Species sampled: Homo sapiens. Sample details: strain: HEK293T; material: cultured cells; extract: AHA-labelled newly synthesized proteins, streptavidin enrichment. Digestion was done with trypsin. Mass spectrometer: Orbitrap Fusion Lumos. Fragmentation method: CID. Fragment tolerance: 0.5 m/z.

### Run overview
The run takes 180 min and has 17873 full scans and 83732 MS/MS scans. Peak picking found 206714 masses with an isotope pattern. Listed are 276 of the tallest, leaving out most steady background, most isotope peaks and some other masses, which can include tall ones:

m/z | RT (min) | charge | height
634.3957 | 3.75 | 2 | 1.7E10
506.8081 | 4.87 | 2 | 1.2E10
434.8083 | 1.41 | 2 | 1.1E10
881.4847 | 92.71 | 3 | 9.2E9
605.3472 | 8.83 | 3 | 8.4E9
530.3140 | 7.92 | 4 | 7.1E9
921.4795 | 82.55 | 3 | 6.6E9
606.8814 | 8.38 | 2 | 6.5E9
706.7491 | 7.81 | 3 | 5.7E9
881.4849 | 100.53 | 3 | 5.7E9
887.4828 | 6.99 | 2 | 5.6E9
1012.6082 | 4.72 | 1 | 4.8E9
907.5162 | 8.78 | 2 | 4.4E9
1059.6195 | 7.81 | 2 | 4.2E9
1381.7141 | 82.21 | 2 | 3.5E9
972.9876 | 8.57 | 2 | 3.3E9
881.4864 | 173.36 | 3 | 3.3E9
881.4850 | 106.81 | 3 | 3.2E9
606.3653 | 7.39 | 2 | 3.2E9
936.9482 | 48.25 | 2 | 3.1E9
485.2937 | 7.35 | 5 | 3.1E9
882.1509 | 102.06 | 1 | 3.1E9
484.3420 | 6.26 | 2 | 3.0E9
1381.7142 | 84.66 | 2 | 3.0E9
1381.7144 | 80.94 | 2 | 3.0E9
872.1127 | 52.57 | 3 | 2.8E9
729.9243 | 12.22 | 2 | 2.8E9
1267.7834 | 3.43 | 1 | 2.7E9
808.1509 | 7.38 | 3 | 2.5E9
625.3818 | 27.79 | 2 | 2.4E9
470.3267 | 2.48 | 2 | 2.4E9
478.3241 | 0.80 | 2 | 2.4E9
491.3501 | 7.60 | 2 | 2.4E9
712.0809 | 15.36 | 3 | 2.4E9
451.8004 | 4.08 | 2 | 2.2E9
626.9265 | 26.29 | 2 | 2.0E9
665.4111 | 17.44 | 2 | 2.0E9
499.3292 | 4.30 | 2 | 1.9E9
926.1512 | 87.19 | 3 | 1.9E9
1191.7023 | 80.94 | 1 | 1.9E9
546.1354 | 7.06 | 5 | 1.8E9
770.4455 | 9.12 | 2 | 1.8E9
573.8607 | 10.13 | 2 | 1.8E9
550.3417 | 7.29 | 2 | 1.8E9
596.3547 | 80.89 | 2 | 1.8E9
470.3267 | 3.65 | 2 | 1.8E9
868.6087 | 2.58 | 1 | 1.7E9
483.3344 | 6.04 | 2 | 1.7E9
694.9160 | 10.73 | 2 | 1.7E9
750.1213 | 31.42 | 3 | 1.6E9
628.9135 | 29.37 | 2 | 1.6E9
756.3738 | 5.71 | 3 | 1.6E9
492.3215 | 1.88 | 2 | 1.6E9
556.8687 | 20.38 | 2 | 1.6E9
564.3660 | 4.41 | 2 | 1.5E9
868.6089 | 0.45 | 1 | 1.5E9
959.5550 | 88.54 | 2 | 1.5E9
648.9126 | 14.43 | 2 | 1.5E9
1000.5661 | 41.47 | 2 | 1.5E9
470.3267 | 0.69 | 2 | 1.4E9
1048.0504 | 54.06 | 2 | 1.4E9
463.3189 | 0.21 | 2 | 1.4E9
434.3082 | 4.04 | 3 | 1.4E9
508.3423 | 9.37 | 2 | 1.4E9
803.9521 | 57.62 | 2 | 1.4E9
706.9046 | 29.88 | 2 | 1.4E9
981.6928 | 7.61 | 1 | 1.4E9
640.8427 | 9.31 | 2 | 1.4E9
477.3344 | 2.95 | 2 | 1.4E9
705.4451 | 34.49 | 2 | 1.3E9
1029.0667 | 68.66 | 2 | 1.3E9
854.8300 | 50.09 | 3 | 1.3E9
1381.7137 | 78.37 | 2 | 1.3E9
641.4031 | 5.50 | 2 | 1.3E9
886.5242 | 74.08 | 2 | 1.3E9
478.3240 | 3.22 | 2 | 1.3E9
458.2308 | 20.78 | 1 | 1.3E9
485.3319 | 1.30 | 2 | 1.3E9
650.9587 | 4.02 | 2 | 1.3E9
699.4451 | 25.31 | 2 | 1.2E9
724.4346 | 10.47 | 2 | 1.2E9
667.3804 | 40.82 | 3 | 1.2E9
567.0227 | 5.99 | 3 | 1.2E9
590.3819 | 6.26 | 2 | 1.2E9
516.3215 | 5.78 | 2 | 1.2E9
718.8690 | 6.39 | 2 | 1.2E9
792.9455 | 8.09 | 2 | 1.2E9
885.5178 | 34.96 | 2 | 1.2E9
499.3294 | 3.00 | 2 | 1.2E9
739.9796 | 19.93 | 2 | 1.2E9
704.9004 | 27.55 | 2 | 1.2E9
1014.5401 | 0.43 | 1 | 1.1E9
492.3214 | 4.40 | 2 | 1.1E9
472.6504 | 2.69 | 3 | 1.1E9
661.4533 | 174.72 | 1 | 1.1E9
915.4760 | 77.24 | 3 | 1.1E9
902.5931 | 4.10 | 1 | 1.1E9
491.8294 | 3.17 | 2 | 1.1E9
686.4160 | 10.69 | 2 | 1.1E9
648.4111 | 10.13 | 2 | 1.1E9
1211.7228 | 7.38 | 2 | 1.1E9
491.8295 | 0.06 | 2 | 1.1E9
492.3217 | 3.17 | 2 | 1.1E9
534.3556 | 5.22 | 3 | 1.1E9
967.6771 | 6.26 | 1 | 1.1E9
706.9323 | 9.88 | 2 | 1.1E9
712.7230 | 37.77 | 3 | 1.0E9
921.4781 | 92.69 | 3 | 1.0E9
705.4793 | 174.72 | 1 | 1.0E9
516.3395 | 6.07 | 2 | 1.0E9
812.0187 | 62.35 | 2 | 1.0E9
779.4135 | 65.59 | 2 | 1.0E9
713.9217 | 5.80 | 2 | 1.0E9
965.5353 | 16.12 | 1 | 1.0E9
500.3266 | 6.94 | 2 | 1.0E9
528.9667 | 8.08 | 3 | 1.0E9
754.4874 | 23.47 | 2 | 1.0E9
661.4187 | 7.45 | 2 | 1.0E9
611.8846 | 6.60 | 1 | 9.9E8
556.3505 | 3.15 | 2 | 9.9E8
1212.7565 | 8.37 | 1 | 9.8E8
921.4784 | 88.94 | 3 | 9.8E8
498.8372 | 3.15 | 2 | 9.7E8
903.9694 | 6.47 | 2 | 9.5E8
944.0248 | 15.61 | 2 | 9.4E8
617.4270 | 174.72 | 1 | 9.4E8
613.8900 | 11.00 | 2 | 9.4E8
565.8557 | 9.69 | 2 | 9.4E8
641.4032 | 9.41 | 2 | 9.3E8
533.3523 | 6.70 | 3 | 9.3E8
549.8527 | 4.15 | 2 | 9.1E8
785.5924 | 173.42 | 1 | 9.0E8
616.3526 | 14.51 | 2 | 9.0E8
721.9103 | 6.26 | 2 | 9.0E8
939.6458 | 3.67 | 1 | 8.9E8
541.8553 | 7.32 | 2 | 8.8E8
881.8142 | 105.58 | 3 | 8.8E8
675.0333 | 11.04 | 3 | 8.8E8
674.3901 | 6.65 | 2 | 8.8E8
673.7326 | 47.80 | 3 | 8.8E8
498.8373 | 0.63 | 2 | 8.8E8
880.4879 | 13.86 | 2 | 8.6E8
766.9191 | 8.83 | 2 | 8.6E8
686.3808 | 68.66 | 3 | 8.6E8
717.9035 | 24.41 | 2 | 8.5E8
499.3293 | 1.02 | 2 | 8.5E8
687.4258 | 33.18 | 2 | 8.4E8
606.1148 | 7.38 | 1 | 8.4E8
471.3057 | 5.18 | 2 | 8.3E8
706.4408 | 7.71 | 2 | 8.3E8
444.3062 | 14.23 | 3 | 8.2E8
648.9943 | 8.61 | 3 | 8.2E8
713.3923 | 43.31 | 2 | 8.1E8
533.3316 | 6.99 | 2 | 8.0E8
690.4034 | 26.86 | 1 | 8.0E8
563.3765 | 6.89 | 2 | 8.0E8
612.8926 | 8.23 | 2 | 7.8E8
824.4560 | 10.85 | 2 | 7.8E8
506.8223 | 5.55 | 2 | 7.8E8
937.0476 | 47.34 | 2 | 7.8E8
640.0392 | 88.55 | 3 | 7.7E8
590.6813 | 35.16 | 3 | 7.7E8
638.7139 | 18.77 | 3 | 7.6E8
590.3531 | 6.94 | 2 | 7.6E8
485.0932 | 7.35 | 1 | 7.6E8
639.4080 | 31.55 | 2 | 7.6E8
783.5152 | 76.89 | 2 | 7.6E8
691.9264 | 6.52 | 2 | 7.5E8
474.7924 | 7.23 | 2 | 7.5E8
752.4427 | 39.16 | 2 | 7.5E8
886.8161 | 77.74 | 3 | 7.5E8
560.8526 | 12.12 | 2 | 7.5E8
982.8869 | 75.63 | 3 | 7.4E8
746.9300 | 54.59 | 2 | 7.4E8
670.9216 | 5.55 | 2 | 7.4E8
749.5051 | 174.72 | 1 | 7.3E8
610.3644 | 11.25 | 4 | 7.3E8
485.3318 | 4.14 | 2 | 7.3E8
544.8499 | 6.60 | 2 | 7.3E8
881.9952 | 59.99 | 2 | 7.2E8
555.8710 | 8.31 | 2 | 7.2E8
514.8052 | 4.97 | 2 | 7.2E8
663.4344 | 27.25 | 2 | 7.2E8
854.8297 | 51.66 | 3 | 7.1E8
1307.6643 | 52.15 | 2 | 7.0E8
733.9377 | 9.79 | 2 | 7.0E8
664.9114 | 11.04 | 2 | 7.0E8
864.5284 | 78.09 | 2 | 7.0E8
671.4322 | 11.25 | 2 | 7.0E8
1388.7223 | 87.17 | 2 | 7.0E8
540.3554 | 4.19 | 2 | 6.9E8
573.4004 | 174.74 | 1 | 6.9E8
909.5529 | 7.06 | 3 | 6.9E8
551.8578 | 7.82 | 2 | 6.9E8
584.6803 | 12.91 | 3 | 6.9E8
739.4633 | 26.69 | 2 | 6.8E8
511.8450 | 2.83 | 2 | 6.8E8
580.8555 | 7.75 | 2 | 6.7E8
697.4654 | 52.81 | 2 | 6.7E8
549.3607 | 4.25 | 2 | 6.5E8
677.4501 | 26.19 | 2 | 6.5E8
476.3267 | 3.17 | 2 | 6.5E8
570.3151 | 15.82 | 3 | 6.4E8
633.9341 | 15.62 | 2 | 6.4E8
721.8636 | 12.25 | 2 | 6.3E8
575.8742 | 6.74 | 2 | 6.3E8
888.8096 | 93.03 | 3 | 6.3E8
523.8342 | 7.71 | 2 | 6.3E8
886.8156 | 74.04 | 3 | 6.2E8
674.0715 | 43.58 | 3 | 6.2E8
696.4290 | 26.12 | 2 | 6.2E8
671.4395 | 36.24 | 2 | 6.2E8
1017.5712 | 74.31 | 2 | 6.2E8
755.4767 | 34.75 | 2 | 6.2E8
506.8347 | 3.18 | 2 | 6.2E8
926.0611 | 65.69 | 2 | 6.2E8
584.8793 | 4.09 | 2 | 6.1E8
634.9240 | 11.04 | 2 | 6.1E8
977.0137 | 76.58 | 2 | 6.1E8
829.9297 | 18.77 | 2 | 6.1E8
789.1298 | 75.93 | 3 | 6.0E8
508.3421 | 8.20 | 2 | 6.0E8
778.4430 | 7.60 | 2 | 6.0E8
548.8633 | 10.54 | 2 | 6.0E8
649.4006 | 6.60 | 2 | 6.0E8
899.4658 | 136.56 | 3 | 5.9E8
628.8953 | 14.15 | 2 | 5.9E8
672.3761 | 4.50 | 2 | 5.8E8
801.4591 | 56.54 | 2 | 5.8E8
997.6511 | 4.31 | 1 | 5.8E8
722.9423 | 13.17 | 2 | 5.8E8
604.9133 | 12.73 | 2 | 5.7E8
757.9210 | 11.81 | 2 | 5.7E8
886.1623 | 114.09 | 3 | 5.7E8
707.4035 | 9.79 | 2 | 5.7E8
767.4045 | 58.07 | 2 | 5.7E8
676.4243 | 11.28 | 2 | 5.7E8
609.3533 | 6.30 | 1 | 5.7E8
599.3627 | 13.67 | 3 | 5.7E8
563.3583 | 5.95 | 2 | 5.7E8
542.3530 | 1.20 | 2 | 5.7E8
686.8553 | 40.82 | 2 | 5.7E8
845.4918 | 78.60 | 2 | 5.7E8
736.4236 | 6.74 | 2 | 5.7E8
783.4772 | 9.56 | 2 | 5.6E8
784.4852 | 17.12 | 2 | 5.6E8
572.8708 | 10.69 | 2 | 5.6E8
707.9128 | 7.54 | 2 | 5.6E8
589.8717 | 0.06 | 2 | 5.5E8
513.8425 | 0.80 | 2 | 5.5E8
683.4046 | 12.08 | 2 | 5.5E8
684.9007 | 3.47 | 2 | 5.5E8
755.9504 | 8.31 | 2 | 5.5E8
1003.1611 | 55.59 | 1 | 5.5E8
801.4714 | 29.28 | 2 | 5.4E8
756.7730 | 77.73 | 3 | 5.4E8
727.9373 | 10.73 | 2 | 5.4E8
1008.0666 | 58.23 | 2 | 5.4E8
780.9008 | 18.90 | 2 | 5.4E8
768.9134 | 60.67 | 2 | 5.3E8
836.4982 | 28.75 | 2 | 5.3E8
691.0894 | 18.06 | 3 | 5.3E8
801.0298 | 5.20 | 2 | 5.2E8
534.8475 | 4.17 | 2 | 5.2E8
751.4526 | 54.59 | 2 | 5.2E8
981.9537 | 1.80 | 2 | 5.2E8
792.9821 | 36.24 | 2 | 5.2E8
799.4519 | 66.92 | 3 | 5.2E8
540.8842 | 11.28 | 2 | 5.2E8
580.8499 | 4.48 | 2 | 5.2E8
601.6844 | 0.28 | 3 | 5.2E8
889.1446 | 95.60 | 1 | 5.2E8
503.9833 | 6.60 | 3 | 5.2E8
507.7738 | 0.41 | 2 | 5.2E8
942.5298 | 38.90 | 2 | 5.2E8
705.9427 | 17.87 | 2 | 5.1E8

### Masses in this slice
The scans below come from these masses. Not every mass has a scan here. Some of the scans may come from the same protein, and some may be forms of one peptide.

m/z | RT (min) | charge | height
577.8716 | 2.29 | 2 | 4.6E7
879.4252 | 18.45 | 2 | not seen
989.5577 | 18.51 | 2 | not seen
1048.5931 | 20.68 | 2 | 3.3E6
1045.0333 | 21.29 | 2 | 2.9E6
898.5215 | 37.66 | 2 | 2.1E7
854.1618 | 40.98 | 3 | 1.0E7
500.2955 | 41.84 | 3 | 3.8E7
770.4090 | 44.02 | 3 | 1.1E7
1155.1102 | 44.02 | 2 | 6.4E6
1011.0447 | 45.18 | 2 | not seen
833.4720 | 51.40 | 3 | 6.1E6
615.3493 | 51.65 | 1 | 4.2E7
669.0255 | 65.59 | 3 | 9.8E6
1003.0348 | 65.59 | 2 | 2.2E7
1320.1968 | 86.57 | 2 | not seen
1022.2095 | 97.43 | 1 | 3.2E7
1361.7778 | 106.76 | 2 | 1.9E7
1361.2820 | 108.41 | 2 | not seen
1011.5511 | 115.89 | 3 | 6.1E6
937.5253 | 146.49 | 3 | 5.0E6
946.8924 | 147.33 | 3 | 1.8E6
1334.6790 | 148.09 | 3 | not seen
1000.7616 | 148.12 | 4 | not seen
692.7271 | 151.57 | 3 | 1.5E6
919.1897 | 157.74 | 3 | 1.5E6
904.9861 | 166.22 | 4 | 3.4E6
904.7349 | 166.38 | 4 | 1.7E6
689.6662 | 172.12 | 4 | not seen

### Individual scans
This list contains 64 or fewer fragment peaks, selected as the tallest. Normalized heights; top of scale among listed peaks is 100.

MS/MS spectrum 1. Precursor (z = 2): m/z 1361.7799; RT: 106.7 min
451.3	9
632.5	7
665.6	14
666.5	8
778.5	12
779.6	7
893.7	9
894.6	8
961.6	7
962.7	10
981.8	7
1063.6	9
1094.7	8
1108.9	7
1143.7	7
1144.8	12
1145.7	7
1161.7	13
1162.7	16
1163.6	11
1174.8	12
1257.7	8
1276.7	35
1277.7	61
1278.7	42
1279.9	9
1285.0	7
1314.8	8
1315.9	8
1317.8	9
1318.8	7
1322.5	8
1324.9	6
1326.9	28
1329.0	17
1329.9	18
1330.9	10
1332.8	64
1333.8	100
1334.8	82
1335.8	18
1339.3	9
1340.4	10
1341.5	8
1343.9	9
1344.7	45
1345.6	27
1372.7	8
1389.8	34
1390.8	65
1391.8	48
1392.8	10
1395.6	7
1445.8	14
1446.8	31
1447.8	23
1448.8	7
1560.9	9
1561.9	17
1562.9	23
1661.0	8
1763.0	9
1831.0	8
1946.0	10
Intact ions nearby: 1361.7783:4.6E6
First choice: (tmtpro)-TILSNQTVDIPENVDITLK(tmtpro) selected as M+1 55%; alternatively (tmtpro)-TILSNQ(deam)TVDIPENVDITLK(tmtpro) 15%; alternatively (tmtpro)-TILSN(deam)QTVDIPENVDITLK(tmtpro) 10%; alternatively something else 20%
Fragment annotation (first sequence):
451.3	y1
665.6	y3
778.5	y4
893.7	y5
1332.8	y9
1445.8	y10
1560.9	y11
632.5	b3
961.6	b6
1161.7	b8
1276.7	b9
1389.8	b10
1314.8	y9-H2O
1143.7	b8-H2O
1144.8	b8-NH3
779.6	y4 isotope
1145.7	b8-NH3 isotope
1315.9	y9-H2O isotope

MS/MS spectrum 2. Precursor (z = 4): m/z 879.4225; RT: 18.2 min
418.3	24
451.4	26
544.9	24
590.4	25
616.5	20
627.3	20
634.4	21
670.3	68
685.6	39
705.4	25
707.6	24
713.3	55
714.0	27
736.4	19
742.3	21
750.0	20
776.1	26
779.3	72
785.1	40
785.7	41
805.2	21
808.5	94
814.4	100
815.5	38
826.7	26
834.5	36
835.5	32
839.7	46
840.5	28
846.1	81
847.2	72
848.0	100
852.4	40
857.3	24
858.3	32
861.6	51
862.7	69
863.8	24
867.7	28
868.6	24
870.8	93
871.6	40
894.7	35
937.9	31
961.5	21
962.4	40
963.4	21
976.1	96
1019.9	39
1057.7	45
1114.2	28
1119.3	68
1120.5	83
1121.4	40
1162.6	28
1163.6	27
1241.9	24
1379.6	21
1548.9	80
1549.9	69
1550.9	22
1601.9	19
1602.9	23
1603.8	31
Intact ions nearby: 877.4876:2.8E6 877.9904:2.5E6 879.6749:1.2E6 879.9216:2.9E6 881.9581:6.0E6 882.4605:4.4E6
First choice: (tmtpro)-LTDTSK(tmtpro)DEENHEESESLQEDMLGNR 99%
Fragment annotation:
590.4	y5
705.4	y6
834.5	y7
962.4	y8
1162.6	y10
961.5	y22+++
418.3	b1
634.4	b3
685.6	b7++
750.0	b8++
670.3	b12+++
713.3	b13+++
742.3	b14+++
785.1	b15+++
894.7	b18+++
976.1	b20+++
1019.9	b21+++
1114.2	b24+++
814.4	b16+++ or b9++
963.4	y8 isotope

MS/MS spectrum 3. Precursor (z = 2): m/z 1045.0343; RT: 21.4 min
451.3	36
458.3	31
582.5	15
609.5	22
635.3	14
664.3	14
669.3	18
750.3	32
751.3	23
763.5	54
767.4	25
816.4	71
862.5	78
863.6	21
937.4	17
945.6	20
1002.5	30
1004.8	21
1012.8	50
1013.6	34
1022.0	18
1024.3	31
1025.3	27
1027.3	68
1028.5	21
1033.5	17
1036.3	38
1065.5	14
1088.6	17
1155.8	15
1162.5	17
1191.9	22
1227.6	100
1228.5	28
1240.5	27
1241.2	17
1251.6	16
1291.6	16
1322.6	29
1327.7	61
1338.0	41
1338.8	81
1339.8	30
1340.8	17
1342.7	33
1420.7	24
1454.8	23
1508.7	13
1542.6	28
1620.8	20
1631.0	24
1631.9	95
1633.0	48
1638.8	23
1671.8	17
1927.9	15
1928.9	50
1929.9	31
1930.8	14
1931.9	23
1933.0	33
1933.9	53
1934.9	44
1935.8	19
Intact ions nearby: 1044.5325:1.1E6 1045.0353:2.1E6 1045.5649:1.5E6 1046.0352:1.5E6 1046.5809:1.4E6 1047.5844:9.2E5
First choice: (tmtpro)-LESIDGNEEESMK(tmtpro) 99%
Fragment annotation:
451.3	y1
582.5	y2
669.3	y3
1227.6	y8
1342.7	y9
1542.6	y11
1671.8	y12
862.5	b5
1033.5	b7
1162.5	b8
1291.6	b9
1420.7	b10
1638.8	b12
1620.8	b12-H2O
1036.3	precursor-H2O++
863.6	b5 isotope
1228.5	y8 isotope

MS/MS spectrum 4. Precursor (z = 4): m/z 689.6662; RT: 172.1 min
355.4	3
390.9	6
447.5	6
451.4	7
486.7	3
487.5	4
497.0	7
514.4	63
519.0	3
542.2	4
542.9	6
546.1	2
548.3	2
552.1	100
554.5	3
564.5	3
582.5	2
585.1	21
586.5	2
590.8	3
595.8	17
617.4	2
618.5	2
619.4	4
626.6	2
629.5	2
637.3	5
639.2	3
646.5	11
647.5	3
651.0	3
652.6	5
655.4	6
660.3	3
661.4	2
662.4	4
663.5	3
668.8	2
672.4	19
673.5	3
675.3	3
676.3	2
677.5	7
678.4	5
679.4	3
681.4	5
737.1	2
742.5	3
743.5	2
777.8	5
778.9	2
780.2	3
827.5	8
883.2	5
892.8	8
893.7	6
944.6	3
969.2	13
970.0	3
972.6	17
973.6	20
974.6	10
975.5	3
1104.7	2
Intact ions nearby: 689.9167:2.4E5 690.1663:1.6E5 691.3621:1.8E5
First choice: (tmtpro)-HGPLALVDK(tmtpro)LMPVIMIIMR 98%
Fragment annotation:
972.6	y8
827.5	b10++
595.8	b11+++
646.5	y5-NH3
514.4	y4-H2O or b9+++
552.1	y9++ or b10+++
647.5	y5-NH3 isotope

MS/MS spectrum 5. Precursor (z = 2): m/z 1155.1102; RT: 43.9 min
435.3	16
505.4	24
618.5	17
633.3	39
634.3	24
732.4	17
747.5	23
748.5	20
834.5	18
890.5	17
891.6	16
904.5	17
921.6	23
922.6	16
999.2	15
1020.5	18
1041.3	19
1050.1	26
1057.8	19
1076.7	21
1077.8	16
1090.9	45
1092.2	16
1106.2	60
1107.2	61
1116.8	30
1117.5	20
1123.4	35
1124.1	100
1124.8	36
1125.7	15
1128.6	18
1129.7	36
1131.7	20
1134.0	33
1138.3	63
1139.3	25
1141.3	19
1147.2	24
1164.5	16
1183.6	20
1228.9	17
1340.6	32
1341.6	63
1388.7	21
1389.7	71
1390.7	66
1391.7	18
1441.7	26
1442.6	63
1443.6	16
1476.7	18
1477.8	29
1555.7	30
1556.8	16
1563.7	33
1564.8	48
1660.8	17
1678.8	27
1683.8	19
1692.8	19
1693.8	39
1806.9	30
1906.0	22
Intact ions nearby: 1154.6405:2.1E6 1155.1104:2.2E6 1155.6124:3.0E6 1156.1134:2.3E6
First choice: (tmtpro)-TVIESSPESPVTITEPYR 90%
Fragment annotation:
435.3	y3
1388.7	y12
505.4	b2
618.5	b3
747.5	b4
834.5	b5
921.6	b6
1129.7	b8-H2O
922.6	b6 isotope

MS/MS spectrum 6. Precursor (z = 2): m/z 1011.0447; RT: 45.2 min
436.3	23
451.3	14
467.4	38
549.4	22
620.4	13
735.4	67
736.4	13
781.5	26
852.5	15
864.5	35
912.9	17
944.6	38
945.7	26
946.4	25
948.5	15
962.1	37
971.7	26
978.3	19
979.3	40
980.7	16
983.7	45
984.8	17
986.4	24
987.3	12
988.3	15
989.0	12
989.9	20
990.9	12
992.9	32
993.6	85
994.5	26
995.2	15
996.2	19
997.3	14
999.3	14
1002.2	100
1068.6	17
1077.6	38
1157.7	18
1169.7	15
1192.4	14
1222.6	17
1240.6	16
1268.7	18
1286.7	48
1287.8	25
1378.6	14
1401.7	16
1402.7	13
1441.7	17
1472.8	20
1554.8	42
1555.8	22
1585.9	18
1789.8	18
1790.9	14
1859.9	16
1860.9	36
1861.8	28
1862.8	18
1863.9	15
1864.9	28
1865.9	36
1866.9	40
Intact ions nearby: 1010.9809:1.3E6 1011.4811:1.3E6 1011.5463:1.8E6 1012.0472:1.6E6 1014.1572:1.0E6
First choice: unknown

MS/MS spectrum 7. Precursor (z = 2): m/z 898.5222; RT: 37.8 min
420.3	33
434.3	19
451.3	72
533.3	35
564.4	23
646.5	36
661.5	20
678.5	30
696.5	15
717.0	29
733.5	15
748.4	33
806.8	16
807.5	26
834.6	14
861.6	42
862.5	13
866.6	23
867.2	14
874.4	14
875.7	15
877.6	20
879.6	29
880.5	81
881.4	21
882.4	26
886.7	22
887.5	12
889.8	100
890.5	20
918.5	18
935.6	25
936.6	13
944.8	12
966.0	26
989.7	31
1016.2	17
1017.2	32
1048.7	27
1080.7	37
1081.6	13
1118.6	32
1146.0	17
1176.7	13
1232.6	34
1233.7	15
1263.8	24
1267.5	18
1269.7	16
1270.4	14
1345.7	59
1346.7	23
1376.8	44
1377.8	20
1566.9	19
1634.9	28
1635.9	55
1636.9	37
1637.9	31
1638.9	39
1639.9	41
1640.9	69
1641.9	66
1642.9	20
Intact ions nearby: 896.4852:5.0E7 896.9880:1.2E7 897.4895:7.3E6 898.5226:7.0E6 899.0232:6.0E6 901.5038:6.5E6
First choice: (tmtpro)-DLSQLQENLK(tmtpro) 99%
Fragment annotation:
451.3	y1
564.4	y2
678.5	y3
807.5	y4
935.6	y5
1048.7	y6
1176.7	y7
1263.8	y8
1376.8	y9
420.3	b1
533.3	b2
748.4	b4
861.6	b5
989.7	b6
1118.6	b7
1232.6	b8
1345.7	b9
434.3	y1-NH3
661.5	y3-NH3
889.8	precursor-H2O++
862.5	b5 isotope
936.6	y5 isotope
1233.7	b8 isotope
1346.7	b9 isotope
1377.8	y9 isotope

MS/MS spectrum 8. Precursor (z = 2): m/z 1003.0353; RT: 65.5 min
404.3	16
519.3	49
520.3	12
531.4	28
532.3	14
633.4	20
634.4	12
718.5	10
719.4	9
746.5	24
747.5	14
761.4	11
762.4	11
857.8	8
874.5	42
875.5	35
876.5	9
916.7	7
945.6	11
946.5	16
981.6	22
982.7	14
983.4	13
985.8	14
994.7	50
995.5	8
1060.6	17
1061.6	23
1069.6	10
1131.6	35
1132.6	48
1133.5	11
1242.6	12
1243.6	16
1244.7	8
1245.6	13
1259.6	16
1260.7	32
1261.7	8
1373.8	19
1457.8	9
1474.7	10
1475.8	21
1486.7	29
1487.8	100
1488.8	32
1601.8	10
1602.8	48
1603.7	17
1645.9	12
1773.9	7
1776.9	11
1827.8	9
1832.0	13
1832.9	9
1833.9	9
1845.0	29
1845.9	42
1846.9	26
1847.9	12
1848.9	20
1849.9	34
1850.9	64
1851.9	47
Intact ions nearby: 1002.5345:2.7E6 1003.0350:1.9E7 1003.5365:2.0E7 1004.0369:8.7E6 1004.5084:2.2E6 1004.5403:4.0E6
First choice: (tmtpro)-VDNIQAGELTEGIWR 99%
Fragment annotation:
531.4	y4
761.4	y6
1060.6	y9
1131.6	y10
1259.6	y11
1486.7	y13
1601.8	y14
404.3	b1
519.3	b2
633.4	b3
746.5	b4
945.6	b6
1244.7	b9
1474.7	b11
1242.6	y11-NH3
1457.8	b11-NH3
718.5	a4
874.5	y7 or b5
520.3	b2 isotope
747.5	b4 isotope

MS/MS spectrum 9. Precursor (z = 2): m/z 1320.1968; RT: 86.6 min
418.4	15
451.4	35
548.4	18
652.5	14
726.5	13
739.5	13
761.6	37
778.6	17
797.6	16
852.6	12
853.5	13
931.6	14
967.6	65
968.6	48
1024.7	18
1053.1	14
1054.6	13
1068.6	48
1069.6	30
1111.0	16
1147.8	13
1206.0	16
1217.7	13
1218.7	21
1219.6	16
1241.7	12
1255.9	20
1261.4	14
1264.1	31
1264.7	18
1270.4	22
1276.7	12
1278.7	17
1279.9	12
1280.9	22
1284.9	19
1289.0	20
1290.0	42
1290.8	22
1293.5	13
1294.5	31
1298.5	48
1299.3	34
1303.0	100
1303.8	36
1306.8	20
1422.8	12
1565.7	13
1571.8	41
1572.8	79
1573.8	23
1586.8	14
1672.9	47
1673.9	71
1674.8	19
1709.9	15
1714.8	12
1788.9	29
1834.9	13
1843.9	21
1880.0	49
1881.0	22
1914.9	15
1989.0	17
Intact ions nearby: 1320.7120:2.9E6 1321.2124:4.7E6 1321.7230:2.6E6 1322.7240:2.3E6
First choice: (tmtpro)-SIFSLDTPEQYQEAFQK(tmtpro) 99%
Fragment annotation:
451.4	y1
726.5	y3
797.6	y4
1054.6	y6
1217.7	y7
1571.8	y10
1672.9	y11
652.5	b3
739.5	b4
852.6	b5
967.6	b6
1068.6	b7
1422.8	b10
1276.7	b9-H2O
968.6	b6 isotope
1069.6	b7 isotope

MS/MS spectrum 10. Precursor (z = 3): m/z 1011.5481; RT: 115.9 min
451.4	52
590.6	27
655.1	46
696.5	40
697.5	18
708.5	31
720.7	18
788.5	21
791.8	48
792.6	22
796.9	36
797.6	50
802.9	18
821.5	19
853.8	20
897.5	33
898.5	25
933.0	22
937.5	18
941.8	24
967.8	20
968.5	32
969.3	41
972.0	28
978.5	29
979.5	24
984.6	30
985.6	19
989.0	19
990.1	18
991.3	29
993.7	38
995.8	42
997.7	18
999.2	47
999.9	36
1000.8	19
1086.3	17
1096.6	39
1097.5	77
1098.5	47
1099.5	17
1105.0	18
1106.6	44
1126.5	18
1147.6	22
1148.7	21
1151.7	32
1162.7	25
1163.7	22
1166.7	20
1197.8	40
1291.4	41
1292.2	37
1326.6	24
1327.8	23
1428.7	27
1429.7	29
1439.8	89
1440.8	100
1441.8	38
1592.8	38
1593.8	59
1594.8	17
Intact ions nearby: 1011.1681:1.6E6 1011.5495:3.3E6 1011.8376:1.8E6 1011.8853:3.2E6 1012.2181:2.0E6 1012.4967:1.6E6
First choice: (tmtpro)-LISDYTVTEIPDTINDLQGSTK(tmtpro) selected as M+1 90%
Fragment annotation:
451.4	y1
696.5	y4
937.5	y6
1166.7	y8
1592.8	y12
796.9	y12++
853.8	y13++
968.5	y15++
1096.6	b7
1326.6	b9
1439.8	b10
720.7	b10++
1105.0	b17++
1291.4	b21++
697.5	y4 isotope
1327.8	b9 isotope
1440.8	b10 isotope

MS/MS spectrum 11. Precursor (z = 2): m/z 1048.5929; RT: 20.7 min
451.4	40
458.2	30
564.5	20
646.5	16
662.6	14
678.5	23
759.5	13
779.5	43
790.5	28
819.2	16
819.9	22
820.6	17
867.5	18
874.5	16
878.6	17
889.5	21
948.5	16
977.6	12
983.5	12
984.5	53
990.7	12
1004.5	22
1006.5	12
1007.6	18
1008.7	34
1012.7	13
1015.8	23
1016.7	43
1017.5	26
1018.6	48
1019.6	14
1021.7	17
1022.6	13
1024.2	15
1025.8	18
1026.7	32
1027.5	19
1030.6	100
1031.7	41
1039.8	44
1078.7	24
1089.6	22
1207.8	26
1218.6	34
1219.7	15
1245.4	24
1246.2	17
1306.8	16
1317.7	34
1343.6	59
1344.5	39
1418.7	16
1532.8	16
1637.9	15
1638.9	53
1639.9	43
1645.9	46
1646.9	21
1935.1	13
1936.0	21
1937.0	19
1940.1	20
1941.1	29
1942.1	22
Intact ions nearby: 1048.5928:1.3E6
First choice: (tmtpro)-TQQQVEAEVTNIK(tmtpro) 99%
Fragment annotation:
451.4	y1
564.5	y2
678.5	y3
779.5	y4
878.6	y5
1007.6	y6
1078.7	y7
1207.8	y8
1306.8	y9
790.5	b4
889.5	b5
1018.6	b6
1089.6	b7
1218.6	b8
1317.7	b9
1418.7	b10
1532.8	b11
1645.9	b12
1039.8	precursor-H2O++
1019.6	b6 isotope
1219.7	b8 isotope
1646.9	b12 isotope

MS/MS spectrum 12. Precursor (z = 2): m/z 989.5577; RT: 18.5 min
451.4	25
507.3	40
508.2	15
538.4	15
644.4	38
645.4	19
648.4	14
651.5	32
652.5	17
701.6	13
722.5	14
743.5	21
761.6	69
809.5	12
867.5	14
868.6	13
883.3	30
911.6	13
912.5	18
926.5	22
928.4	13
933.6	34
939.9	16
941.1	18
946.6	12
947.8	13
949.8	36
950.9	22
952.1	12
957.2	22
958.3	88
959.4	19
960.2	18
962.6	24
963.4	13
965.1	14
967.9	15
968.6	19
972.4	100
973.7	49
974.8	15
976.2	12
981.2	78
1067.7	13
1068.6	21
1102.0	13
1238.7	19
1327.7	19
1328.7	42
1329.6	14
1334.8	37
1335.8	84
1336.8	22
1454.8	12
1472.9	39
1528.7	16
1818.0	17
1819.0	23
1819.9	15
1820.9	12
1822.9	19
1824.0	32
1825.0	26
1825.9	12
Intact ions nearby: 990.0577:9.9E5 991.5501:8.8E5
First choice: (tmtpro)-SDHPGISITDLSK(tmtpro) 99%
Fragment annotation:
451.4	y1
538.4	y2
651.5	y3
867.5	y5
1067.7	y7
1334.8	y10
507.3	b2
644.4	b3
911.6	b6
1327.7	b10
962.6	y6-H2O
1454.8	y11-NH3
508.2	b2 isotope
645.4	b3 isotope
652.5	y3 isotope

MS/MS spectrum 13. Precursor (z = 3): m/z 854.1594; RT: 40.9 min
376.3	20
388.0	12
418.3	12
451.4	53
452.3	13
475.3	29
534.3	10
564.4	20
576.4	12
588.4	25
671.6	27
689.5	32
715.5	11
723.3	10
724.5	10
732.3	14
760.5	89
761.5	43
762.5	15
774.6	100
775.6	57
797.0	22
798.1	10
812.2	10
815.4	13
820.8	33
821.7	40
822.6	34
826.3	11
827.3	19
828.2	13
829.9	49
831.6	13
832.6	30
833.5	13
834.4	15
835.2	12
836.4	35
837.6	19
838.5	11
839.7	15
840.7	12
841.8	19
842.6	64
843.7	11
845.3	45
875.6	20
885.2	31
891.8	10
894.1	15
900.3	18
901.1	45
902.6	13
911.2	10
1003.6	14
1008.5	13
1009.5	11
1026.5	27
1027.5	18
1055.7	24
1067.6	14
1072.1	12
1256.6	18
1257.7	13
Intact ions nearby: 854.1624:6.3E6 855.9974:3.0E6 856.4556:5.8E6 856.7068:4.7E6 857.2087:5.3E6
First choice: (tmtpro)-IQTLPNQN(deam)QSQTQPLLK(tmtpro) 25%; alternatively (tmtpro)-IQTLPNQNQ(deam)SQTQPLLK(tmtpro) 20%; alternatively (tmtpro)-IQTLPNQ(deam)NQSQTQPLLK(tmtpro) 20%; alternatively (tmtpro)-IQTLPN(deam)QNQSQTQPLLK(tmtpro) 20%; alternatively something else 15%
Too few site-determining ions to place the modification firmly.
Fragment annotation (first sequence):
451.4	y1
564.4	y2
774.6	y4
388.0	y4++
902.6	y5
1003.6	y6
901.1	y13++
1008.5	y15++
1072.1	y16++
418.3	b1
760.5	b4
715.5	b10++
829.9	b12++
894.1	b13++
1055.7	b16++
885.2	b13-H2O++
452.3	y1 isotope
761.5	b4 isotope
775.6	y4 isotope

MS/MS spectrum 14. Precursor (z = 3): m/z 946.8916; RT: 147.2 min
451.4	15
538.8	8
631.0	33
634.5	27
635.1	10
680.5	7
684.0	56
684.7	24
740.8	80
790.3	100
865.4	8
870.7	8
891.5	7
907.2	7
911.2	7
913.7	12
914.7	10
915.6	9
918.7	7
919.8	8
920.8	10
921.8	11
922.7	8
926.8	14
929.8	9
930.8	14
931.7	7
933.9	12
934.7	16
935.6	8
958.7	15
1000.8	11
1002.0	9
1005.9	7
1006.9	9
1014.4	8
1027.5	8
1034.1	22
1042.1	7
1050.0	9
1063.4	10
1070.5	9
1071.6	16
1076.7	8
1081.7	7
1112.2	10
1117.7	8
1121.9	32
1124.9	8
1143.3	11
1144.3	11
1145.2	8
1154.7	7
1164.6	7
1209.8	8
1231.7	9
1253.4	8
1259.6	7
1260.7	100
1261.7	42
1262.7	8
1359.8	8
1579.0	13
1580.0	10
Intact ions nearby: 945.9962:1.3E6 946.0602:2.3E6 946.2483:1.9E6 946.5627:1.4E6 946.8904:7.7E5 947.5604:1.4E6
First choice: (tmtpro)-PFQPALPLVVLVPSPGGDAVEK(tmtpro) 90%
Fragment annotation:
451.4	y1
865.4	y5
1076.7	y8
538.8	y8++
1260.7	y10
631.0	y10++
1359.8	y11
680.5	y11++
1081.7	y19++
958.7	b6
684.0	b10++
740.8	b11++
1579.0	b12
790.3	b12++
930.8	b15++
921.8	b15-H2O++
1071.6	b19-H2O++
1261.7	y10 isotope
1580.0	b12 isotope

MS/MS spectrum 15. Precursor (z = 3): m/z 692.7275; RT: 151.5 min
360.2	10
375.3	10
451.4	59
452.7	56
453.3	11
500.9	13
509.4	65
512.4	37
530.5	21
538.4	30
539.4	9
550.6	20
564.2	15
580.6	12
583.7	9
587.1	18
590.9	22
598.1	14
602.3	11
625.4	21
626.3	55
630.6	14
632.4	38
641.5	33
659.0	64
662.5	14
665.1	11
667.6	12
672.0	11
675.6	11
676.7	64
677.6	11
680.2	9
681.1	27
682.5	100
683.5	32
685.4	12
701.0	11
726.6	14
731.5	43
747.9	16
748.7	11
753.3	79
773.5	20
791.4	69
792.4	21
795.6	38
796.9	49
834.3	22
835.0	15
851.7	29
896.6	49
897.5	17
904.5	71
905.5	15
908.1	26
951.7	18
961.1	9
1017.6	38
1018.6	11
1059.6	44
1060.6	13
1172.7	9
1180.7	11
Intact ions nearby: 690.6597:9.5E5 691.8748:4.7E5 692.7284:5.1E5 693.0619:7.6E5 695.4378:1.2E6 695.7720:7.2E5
First choice: (tmtpro)-DLEEILYTLGLHLSR 99%
Fragment annotation:
375.3	y3
512.4	y4
625.4	y5
682.5	y6
795.6	y7
896.6	y8
1059.6	y9
530.5	y9++
1172.7	y10
587.1	y10++
662.5	b3
791.4	b4
904.5	b5
1017.6	b6
1180.7	b7
590.9	b7++
641.5	b8++
726.6	b10++
851.7	b12++
908.1	b13++
951.7	b14++
773.5	b4-H2O
632.4	b8-H2O++
683.5	y6 isotope
792.4	b4 isotope
897.5	y8 isotope
905.5	b5 isotope
1018.6	b6 isotope
1060.6	y9 isotope

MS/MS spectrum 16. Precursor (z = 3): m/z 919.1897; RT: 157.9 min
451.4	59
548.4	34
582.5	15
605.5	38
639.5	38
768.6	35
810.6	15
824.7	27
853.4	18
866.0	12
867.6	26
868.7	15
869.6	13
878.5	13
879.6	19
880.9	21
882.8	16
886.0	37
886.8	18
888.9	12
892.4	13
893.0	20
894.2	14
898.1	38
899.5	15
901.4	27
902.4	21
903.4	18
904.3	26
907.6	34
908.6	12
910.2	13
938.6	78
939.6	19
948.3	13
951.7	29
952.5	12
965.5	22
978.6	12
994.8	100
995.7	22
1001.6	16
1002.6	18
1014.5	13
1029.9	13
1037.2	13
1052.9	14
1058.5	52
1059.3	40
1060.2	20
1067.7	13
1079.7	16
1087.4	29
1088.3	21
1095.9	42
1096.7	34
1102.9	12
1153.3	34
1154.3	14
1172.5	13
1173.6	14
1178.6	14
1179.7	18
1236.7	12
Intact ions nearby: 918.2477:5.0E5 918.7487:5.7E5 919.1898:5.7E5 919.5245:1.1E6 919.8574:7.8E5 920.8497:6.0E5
First choice: (tmtpro)-FSSALQPGTLLDLLQVEGMK(tmtpro) 90%
Fragment annotation:
451.4	y1
582.5	y2
639.5	y3
768.6	y4
867.6	y5
810.6	b5
938.6	b6
824.7	b13++
994.8	b16++
978.6	y6-NH3
868.7	y5 isotope
939.6	b6 isotope

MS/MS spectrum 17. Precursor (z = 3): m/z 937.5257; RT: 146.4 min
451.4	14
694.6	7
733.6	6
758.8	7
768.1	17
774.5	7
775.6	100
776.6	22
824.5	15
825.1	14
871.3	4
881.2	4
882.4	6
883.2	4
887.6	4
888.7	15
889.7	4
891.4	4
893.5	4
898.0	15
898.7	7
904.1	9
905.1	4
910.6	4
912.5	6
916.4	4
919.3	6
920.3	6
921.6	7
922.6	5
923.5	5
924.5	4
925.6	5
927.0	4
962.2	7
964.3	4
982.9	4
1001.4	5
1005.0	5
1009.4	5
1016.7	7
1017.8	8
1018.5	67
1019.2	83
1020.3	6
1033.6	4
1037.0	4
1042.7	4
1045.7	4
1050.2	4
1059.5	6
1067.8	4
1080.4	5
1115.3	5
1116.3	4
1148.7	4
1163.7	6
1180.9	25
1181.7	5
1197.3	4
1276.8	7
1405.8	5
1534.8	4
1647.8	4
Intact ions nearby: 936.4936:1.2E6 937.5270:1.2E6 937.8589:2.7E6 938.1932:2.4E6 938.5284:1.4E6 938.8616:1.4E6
First choice: (tmtpro)-IMALGNEDGSIEIFQIPNLK(tmtpro) 99%
Fragment annotation:
451.4	y1
775.6	y4
888.7	y5
1016.7	y6
1163.7	y7
1276.8	y8
1197.3	y19++
733.6	b4
1033.6	b7
1148.7	b8
1405.8	b11
1534.8	b12
768.1	b12++
824.5	b13++
898.0	b14++
962.2	b15++
1018.5	b16++
1180.9	b19++
887.6	b6-NH3
776.6	y4 isotope

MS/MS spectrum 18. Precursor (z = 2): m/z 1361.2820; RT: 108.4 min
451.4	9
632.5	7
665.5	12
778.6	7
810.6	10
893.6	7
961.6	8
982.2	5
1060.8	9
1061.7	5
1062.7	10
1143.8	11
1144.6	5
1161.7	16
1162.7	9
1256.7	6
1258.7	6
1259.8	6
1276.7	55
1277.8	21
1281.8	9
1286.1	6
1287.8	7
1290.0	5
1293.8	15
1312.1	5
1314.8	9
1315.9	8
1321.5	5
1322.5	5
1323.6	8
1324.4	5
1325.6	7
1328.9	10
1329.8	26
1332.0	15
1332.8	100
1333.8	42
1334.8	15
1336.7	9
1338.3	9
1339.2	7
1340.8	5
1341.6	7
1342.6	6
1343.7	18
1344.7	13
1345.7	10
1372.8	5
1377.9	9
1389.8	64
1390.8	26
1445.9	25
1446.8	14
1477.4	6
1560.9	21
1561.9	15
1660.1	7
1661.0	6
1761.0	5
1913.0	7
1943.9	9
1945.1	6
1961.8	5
First choice: (tmtpro)-TILSNQTVDIPENVDITLK(tmtpro) 99%
Fragment annotation:
451.4	y1
665.5	y3
778.6	y4
893.6	y5
1332.8	y9
1445.9	y10
1560.9	y11
1660.1	y12
1761.0	y13
632.5	b3
961.6	b6
1062.7	b7
1161.7	b8
1276.7	b9
1389.8	b10
1943.9	b15
1314.8	y9-H2O
1143.8	b8-H2O
1258.7	b9-H2O
1372.8	b10-NH3
1162.7	b8 isotope
1277.8	b9 isotope
1333.8	y9 isotope
1390.8	b10 isotope
1446.8	y10 isotope
1561.9	y11 isotope
1661.0	y12 isotope
1945.1	b15 isotope

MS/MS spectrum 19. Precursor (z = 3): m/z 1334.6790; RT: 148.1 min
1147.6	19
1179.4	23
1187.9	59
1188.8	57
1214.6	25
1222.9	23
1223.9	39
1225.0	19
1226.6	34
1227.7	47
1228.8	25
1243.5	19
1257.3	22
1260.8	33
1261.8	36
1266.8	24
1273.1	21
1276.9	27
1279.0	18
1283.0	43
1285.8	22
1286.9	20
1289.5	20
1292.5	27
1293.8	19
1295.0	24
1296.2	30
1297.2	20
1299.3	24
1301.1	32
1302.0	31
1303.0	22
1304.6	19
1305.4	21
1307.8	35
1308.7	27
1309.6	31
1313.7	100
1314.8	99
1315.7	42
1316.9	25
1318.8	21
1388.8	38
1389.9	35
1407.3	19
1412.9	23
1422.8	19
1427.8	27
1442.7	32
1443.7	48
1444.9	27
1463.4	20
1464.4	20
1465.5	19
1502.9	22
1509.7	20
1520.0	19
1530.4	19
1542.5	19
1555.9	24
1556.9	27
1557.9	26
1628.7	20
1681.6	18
First choice: (tmtpro)-TLQELEELQNDSEAIDQLALESPEVQDLQLER selected as M+2 60%; alternatively (tmtpro)-TLQELEELQN(deam)DSEAIDQLALESPEVQDLQLER selected as M+1 10%; alternatively (tmtpro)-TLQELEELQNDSEAIDQLALESPEVQ(deam)DLQLER selected as M+1 5%; alternatively (tmtpro)-TLQELEELQNDSEAIDQLALESPEVQDLQ(deam)LER selected as M+1 5%; alternatively something else 20%
A deamidated peptide is hard to tell from a heavier isotope of the unmodified one.
Fragment annotation (first sequence):
1226.6	y10
1313.7	y11
1442.7	y12
1147.6	b7
1260.8	b8
1388.8	b9
1502.9	b10
1187.9	b18++
1314.8	y11 isotope
1389.9	b9 isotope

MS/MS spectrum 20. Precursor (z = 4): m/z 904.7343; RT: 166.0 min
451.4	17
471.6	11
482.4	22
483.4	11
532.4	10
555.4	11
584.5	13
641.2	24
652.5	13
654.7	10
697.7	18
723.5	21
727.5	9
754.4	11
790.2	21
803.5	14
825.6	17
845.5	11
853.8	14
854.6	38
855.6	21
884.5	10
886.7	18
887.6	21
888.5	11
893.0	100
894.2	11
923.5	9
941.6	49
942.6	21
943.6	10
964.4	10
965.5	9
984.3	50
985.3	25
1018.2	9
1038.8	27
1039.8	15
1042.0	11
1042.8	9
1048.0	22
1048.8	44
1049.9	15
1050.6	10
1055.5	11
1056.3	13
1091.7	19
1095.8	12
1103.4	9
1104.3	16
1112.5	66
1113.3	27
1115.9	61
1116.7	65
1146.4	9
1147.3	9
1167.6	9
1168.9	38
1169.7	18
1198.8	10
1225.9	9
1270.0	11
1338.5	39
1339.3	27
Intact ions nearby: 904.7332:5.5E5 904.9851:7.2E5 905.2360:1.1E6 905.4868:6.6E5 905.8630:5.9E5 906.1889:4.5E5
First choice: (tmtpro)-FTVAMSPELIQQFLQATVSGLHETQPPSVR 99%
Fragment annotation:
555.4	y5
1050.6	y9
790.2	y15++
984.3	y18++
1048.0	y19++
1112.5	y20++
1168.9	y21++
1338.5	y24++
652.5	b3
723.5	b4
854.6	b5
941.6	b6
1167.6	b8
1198.8	b19++
923.5	b6-H2O
855.6	b5 isotope
942.6	b6 isotope

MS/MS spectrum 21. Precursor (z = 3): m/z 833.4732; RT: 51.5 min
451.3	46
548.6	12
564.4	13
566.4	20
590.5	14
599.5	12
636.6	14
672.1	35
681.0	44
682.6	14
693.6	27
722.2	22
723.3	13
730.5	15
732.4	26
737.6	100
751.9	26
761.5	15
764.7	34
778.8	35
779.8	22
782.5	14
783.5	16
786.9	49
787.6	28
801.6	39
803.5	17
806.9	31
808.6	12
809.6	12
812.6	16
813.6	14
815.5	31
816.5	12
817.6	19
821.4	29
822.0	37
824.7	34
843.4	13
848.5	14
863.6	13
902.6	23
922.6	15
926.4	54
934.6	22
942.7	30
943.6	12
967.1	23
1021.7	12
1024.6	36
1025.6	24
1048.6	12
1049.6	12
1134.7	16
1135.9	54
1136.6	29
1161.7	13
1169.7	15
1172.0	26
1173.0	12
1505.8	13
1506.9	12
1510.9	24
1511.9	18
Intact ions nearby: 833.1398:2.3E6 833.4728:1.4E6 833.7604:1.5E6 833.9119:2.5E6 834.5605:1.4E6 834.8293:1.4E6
First choice: (tmtpro)-NNEFIVIHN(deam)GIITNYK(tmtpro) 60%; alternatively (tmtpro)-NNEFIVIHNGIITN(deam)YK(tmtpro) 25%; alternatively (tmtpro)-NNEFIVIHNGIITNYK(tmtpro) selected as M+1 10%
Fragment annotation (first sequence):
451.3	y1
942.7	y5
809.6	b4
922.6	b5
1021.7	b6
1134.7	b7
636.6	b8++
778.8	b11++
1024.6	b15++
943.6	y5 isotope

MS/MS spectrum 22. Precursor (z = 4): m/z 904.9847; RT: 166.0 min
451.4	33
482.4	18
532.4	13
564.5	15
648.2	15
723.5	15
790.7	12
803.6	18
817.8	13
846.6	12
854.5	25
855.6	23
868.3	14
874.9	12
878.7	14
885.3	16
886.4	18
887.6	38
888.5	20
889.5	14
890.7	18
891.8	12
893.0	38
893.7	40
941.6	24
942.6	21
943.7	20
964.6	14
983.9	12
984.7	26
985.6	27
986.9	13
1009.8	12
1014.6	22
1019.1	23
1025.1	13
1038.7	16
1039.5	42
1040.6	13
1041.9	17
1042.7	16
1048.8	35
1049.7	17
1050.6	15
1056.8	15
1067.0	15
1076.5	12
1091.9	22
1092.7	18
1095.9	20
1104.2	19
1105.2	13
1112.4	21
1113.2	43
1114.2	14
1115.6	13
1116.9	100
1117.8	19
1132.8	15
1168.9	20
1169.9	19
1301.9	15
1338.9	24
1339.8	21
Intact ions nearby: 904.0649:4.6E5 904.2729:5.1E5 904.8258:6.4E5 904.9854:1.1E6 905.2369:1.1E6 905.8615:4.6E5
First choice: no confident match

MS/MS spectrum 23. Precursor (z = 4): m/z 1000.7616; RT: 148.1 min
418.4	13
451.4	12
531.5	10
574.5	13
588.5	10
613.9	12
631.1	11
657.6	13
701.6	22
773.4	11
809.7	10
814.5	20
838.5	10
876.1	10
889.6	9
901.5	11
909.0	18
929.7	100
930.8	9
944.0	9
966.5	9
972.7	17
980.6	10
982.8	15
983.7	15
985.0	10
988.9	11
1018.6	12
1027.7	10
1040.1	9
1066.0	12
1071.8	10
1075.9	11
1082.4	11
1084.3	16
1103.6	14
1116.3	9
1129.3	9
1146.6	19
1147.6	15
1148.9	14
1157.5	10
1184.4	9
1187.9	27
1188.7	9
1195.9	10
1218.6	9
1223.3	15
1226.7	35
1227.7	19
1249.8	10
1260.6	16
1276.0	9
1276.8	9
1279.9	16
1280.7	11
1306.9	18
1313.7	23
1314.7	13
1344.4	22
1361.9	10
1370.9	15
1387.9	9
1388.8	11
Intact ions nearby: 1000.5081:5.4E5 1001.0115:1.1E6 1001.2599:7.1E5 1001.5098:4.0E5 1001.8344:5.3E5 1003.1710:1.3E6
First choice: (tmtpro)-TLQELEELQNDSEAIDQLALESPEVQDLQLER 90%
Fragment annotation:
773.4	y6
901.5	y7
451.4	y7++
1226.7	y10
613.9	y10++
1313.7	y11
657.6	y11++
1084.3	y19++
1249.8	y22++
1306.9	y23++
1370.9	y24++
889.6	b5
1018.6	b6
1260.6	b8
1388.8	b9
1187.9	b18++
1223.3	b19++
1279.9	b20++
1344.4	b21++
1387.9	b22++
1227.7	y10 isotope
1314.7	y11 isotope

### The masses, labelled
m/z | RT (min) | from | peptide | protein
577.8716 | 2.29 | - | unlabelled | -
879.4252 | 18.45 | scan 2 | (tmtpro)-LTDTSK(tmtpro)DEENHEESESLQEDMLGNR | CCAR1
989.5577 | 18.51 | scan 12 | (tmtpro)-SDHPGISITDLSK(tmtpro) | SSRP1
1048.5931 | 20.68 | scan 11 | (tmtpro)-TQQQVEAEVTNIK(tmtpro) | COPS7B
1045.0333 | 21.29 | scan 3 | (tmtpro)-LESIDGNEEESMK(tmtpro) | GEMIN5
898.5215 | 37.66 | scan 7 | (tmtpro)-DLSQLQENLK(tmtpro) | CCAR1
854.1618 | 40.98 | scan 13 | (tmtpro)-IQTLPNQN(deam)QSQTQPLLK(tmtpro) (site uncertain) | CCAR1
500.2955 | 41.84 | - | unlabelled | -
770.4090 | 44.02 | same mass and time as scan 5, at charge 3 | (tmtpro)-TVIESSPESPVTITEPYR | GEMIN5
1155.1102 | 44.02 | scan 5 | (tmtpro)-TVIESSPESPVTITEPYR | GEMIN5
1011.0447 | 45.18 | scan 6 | unlabelled | -
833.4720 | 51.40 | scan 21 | (tmtpro)-NNEFIVIHN(deam)GIITNYK(tmtpro) (modification uncertain) | GFPT1
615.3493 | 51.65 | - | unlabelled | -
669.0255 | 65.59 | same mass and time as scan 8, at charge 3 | (tmtpro)-VDNIQAGELTEGIWR | SSRP1
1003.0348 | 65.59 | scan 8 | (tmtpro)-VDNIQAGELTEGIWR | SSRP1
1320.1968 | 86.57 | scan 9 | (tmtpro)-SIFSLDTPEQYQEAFQK(tmtpro) | GEMIN5
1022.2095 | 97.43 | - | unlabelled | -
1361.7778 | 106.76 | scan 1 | (tmtpro)-TILSNQTVDIPENVDITLK(tmtpro) selected as M+1 (modification uncertain) | RPL9
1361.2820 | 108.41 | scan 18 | (tmtpro)-TILSNQTVDIPENVDITLK(tmtpro) | RPL9
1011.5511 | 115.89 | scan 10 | (tmtpro)-LISDYTVTEIPDTINDLQGSTK(tmtpro) selected as M+1 | MCM3AP
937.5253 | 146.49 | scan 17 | (tmtpro)-IMALGNEDGSIEIFQIPNLK(tmtpro) | GEMIN5
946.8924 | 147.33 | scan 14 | (tmtpro)-PFQPALPLVVLVPSPGGDAVEK(tmtpro) | MCM3AP
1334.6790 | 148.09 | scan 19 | (tmtpro)-TLQELEELQNDSEAIDQLALESPEVQDLQLER selected as M+2 (uncertain) | VPS37C, if the peptide is right
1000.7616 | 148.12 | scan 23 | (tmtpro)-TLQELEELQNDSEAIDQLALESPEVQDLQLER | VPS37C
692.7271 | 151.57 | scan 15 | (tmtpro)-DLEEILYTLGLHLSR | CCAR1
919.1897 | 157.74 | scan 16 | (tmtpro)-FSSALQPGTLLDLLQVEGMK(tmtpro) | VPS37C
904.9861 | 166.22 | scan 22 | unlabelled | -
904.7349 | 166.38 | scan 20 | (tmtpro)-FTVAMSPELIQQFLQATVSGLHETQPPSVR | IPO9
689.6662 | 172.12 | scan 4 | (tmtpro)-HGPLALVDK(tmtpro)LMPVIMIIMR | GFPT1

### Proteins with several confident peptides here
- Scans 2, 7, 13 and 15: 4 peptides of Cell division cycle and apoptosis regulator protein 1 (CCAR1, Q8IX12). These scans cover residues 205-221, 944-958, 979-1003 and 1089-1098 of its 1150 residues.
- Scans 3, 5, 9 and 17: 4 peptides of Gem-associated protein 5 (GEMIN5, Q8TEQ6). These scans cover residues 550-569, 616-633, 755-767 and 1166-1182 of its 1508 residues.
- Scans 4 and 21: 2 peptides of Glutamine--fructose-6-phosphate aminotransferase [isomerizing] 1 (GFPT1, Q06210). These scans cover residues 115-130 and 595-613 of its 699 residues.
- Scans 8 and 12: 2 peptides of FACT complex subunit SSRP1 (SSRP1, Q08945). These scans cover residues 40-54 and 567-579 of its 709 residues.
- Scans 10 and 14: 2 peptides of Germinal-center associated nuclear protein (MCM3AP, O60318). These scans cover residues 1491-1512 and 1528-1549 of its 1980 residues.
- Scans 16 and 23: 2 peptides of Vacuolar protein sorting-associated protein 37C (VPS37C, A5D8V6). These scans cover residues 8-39 and 91-110 of its 355 residues. Scan 19 may belong here too.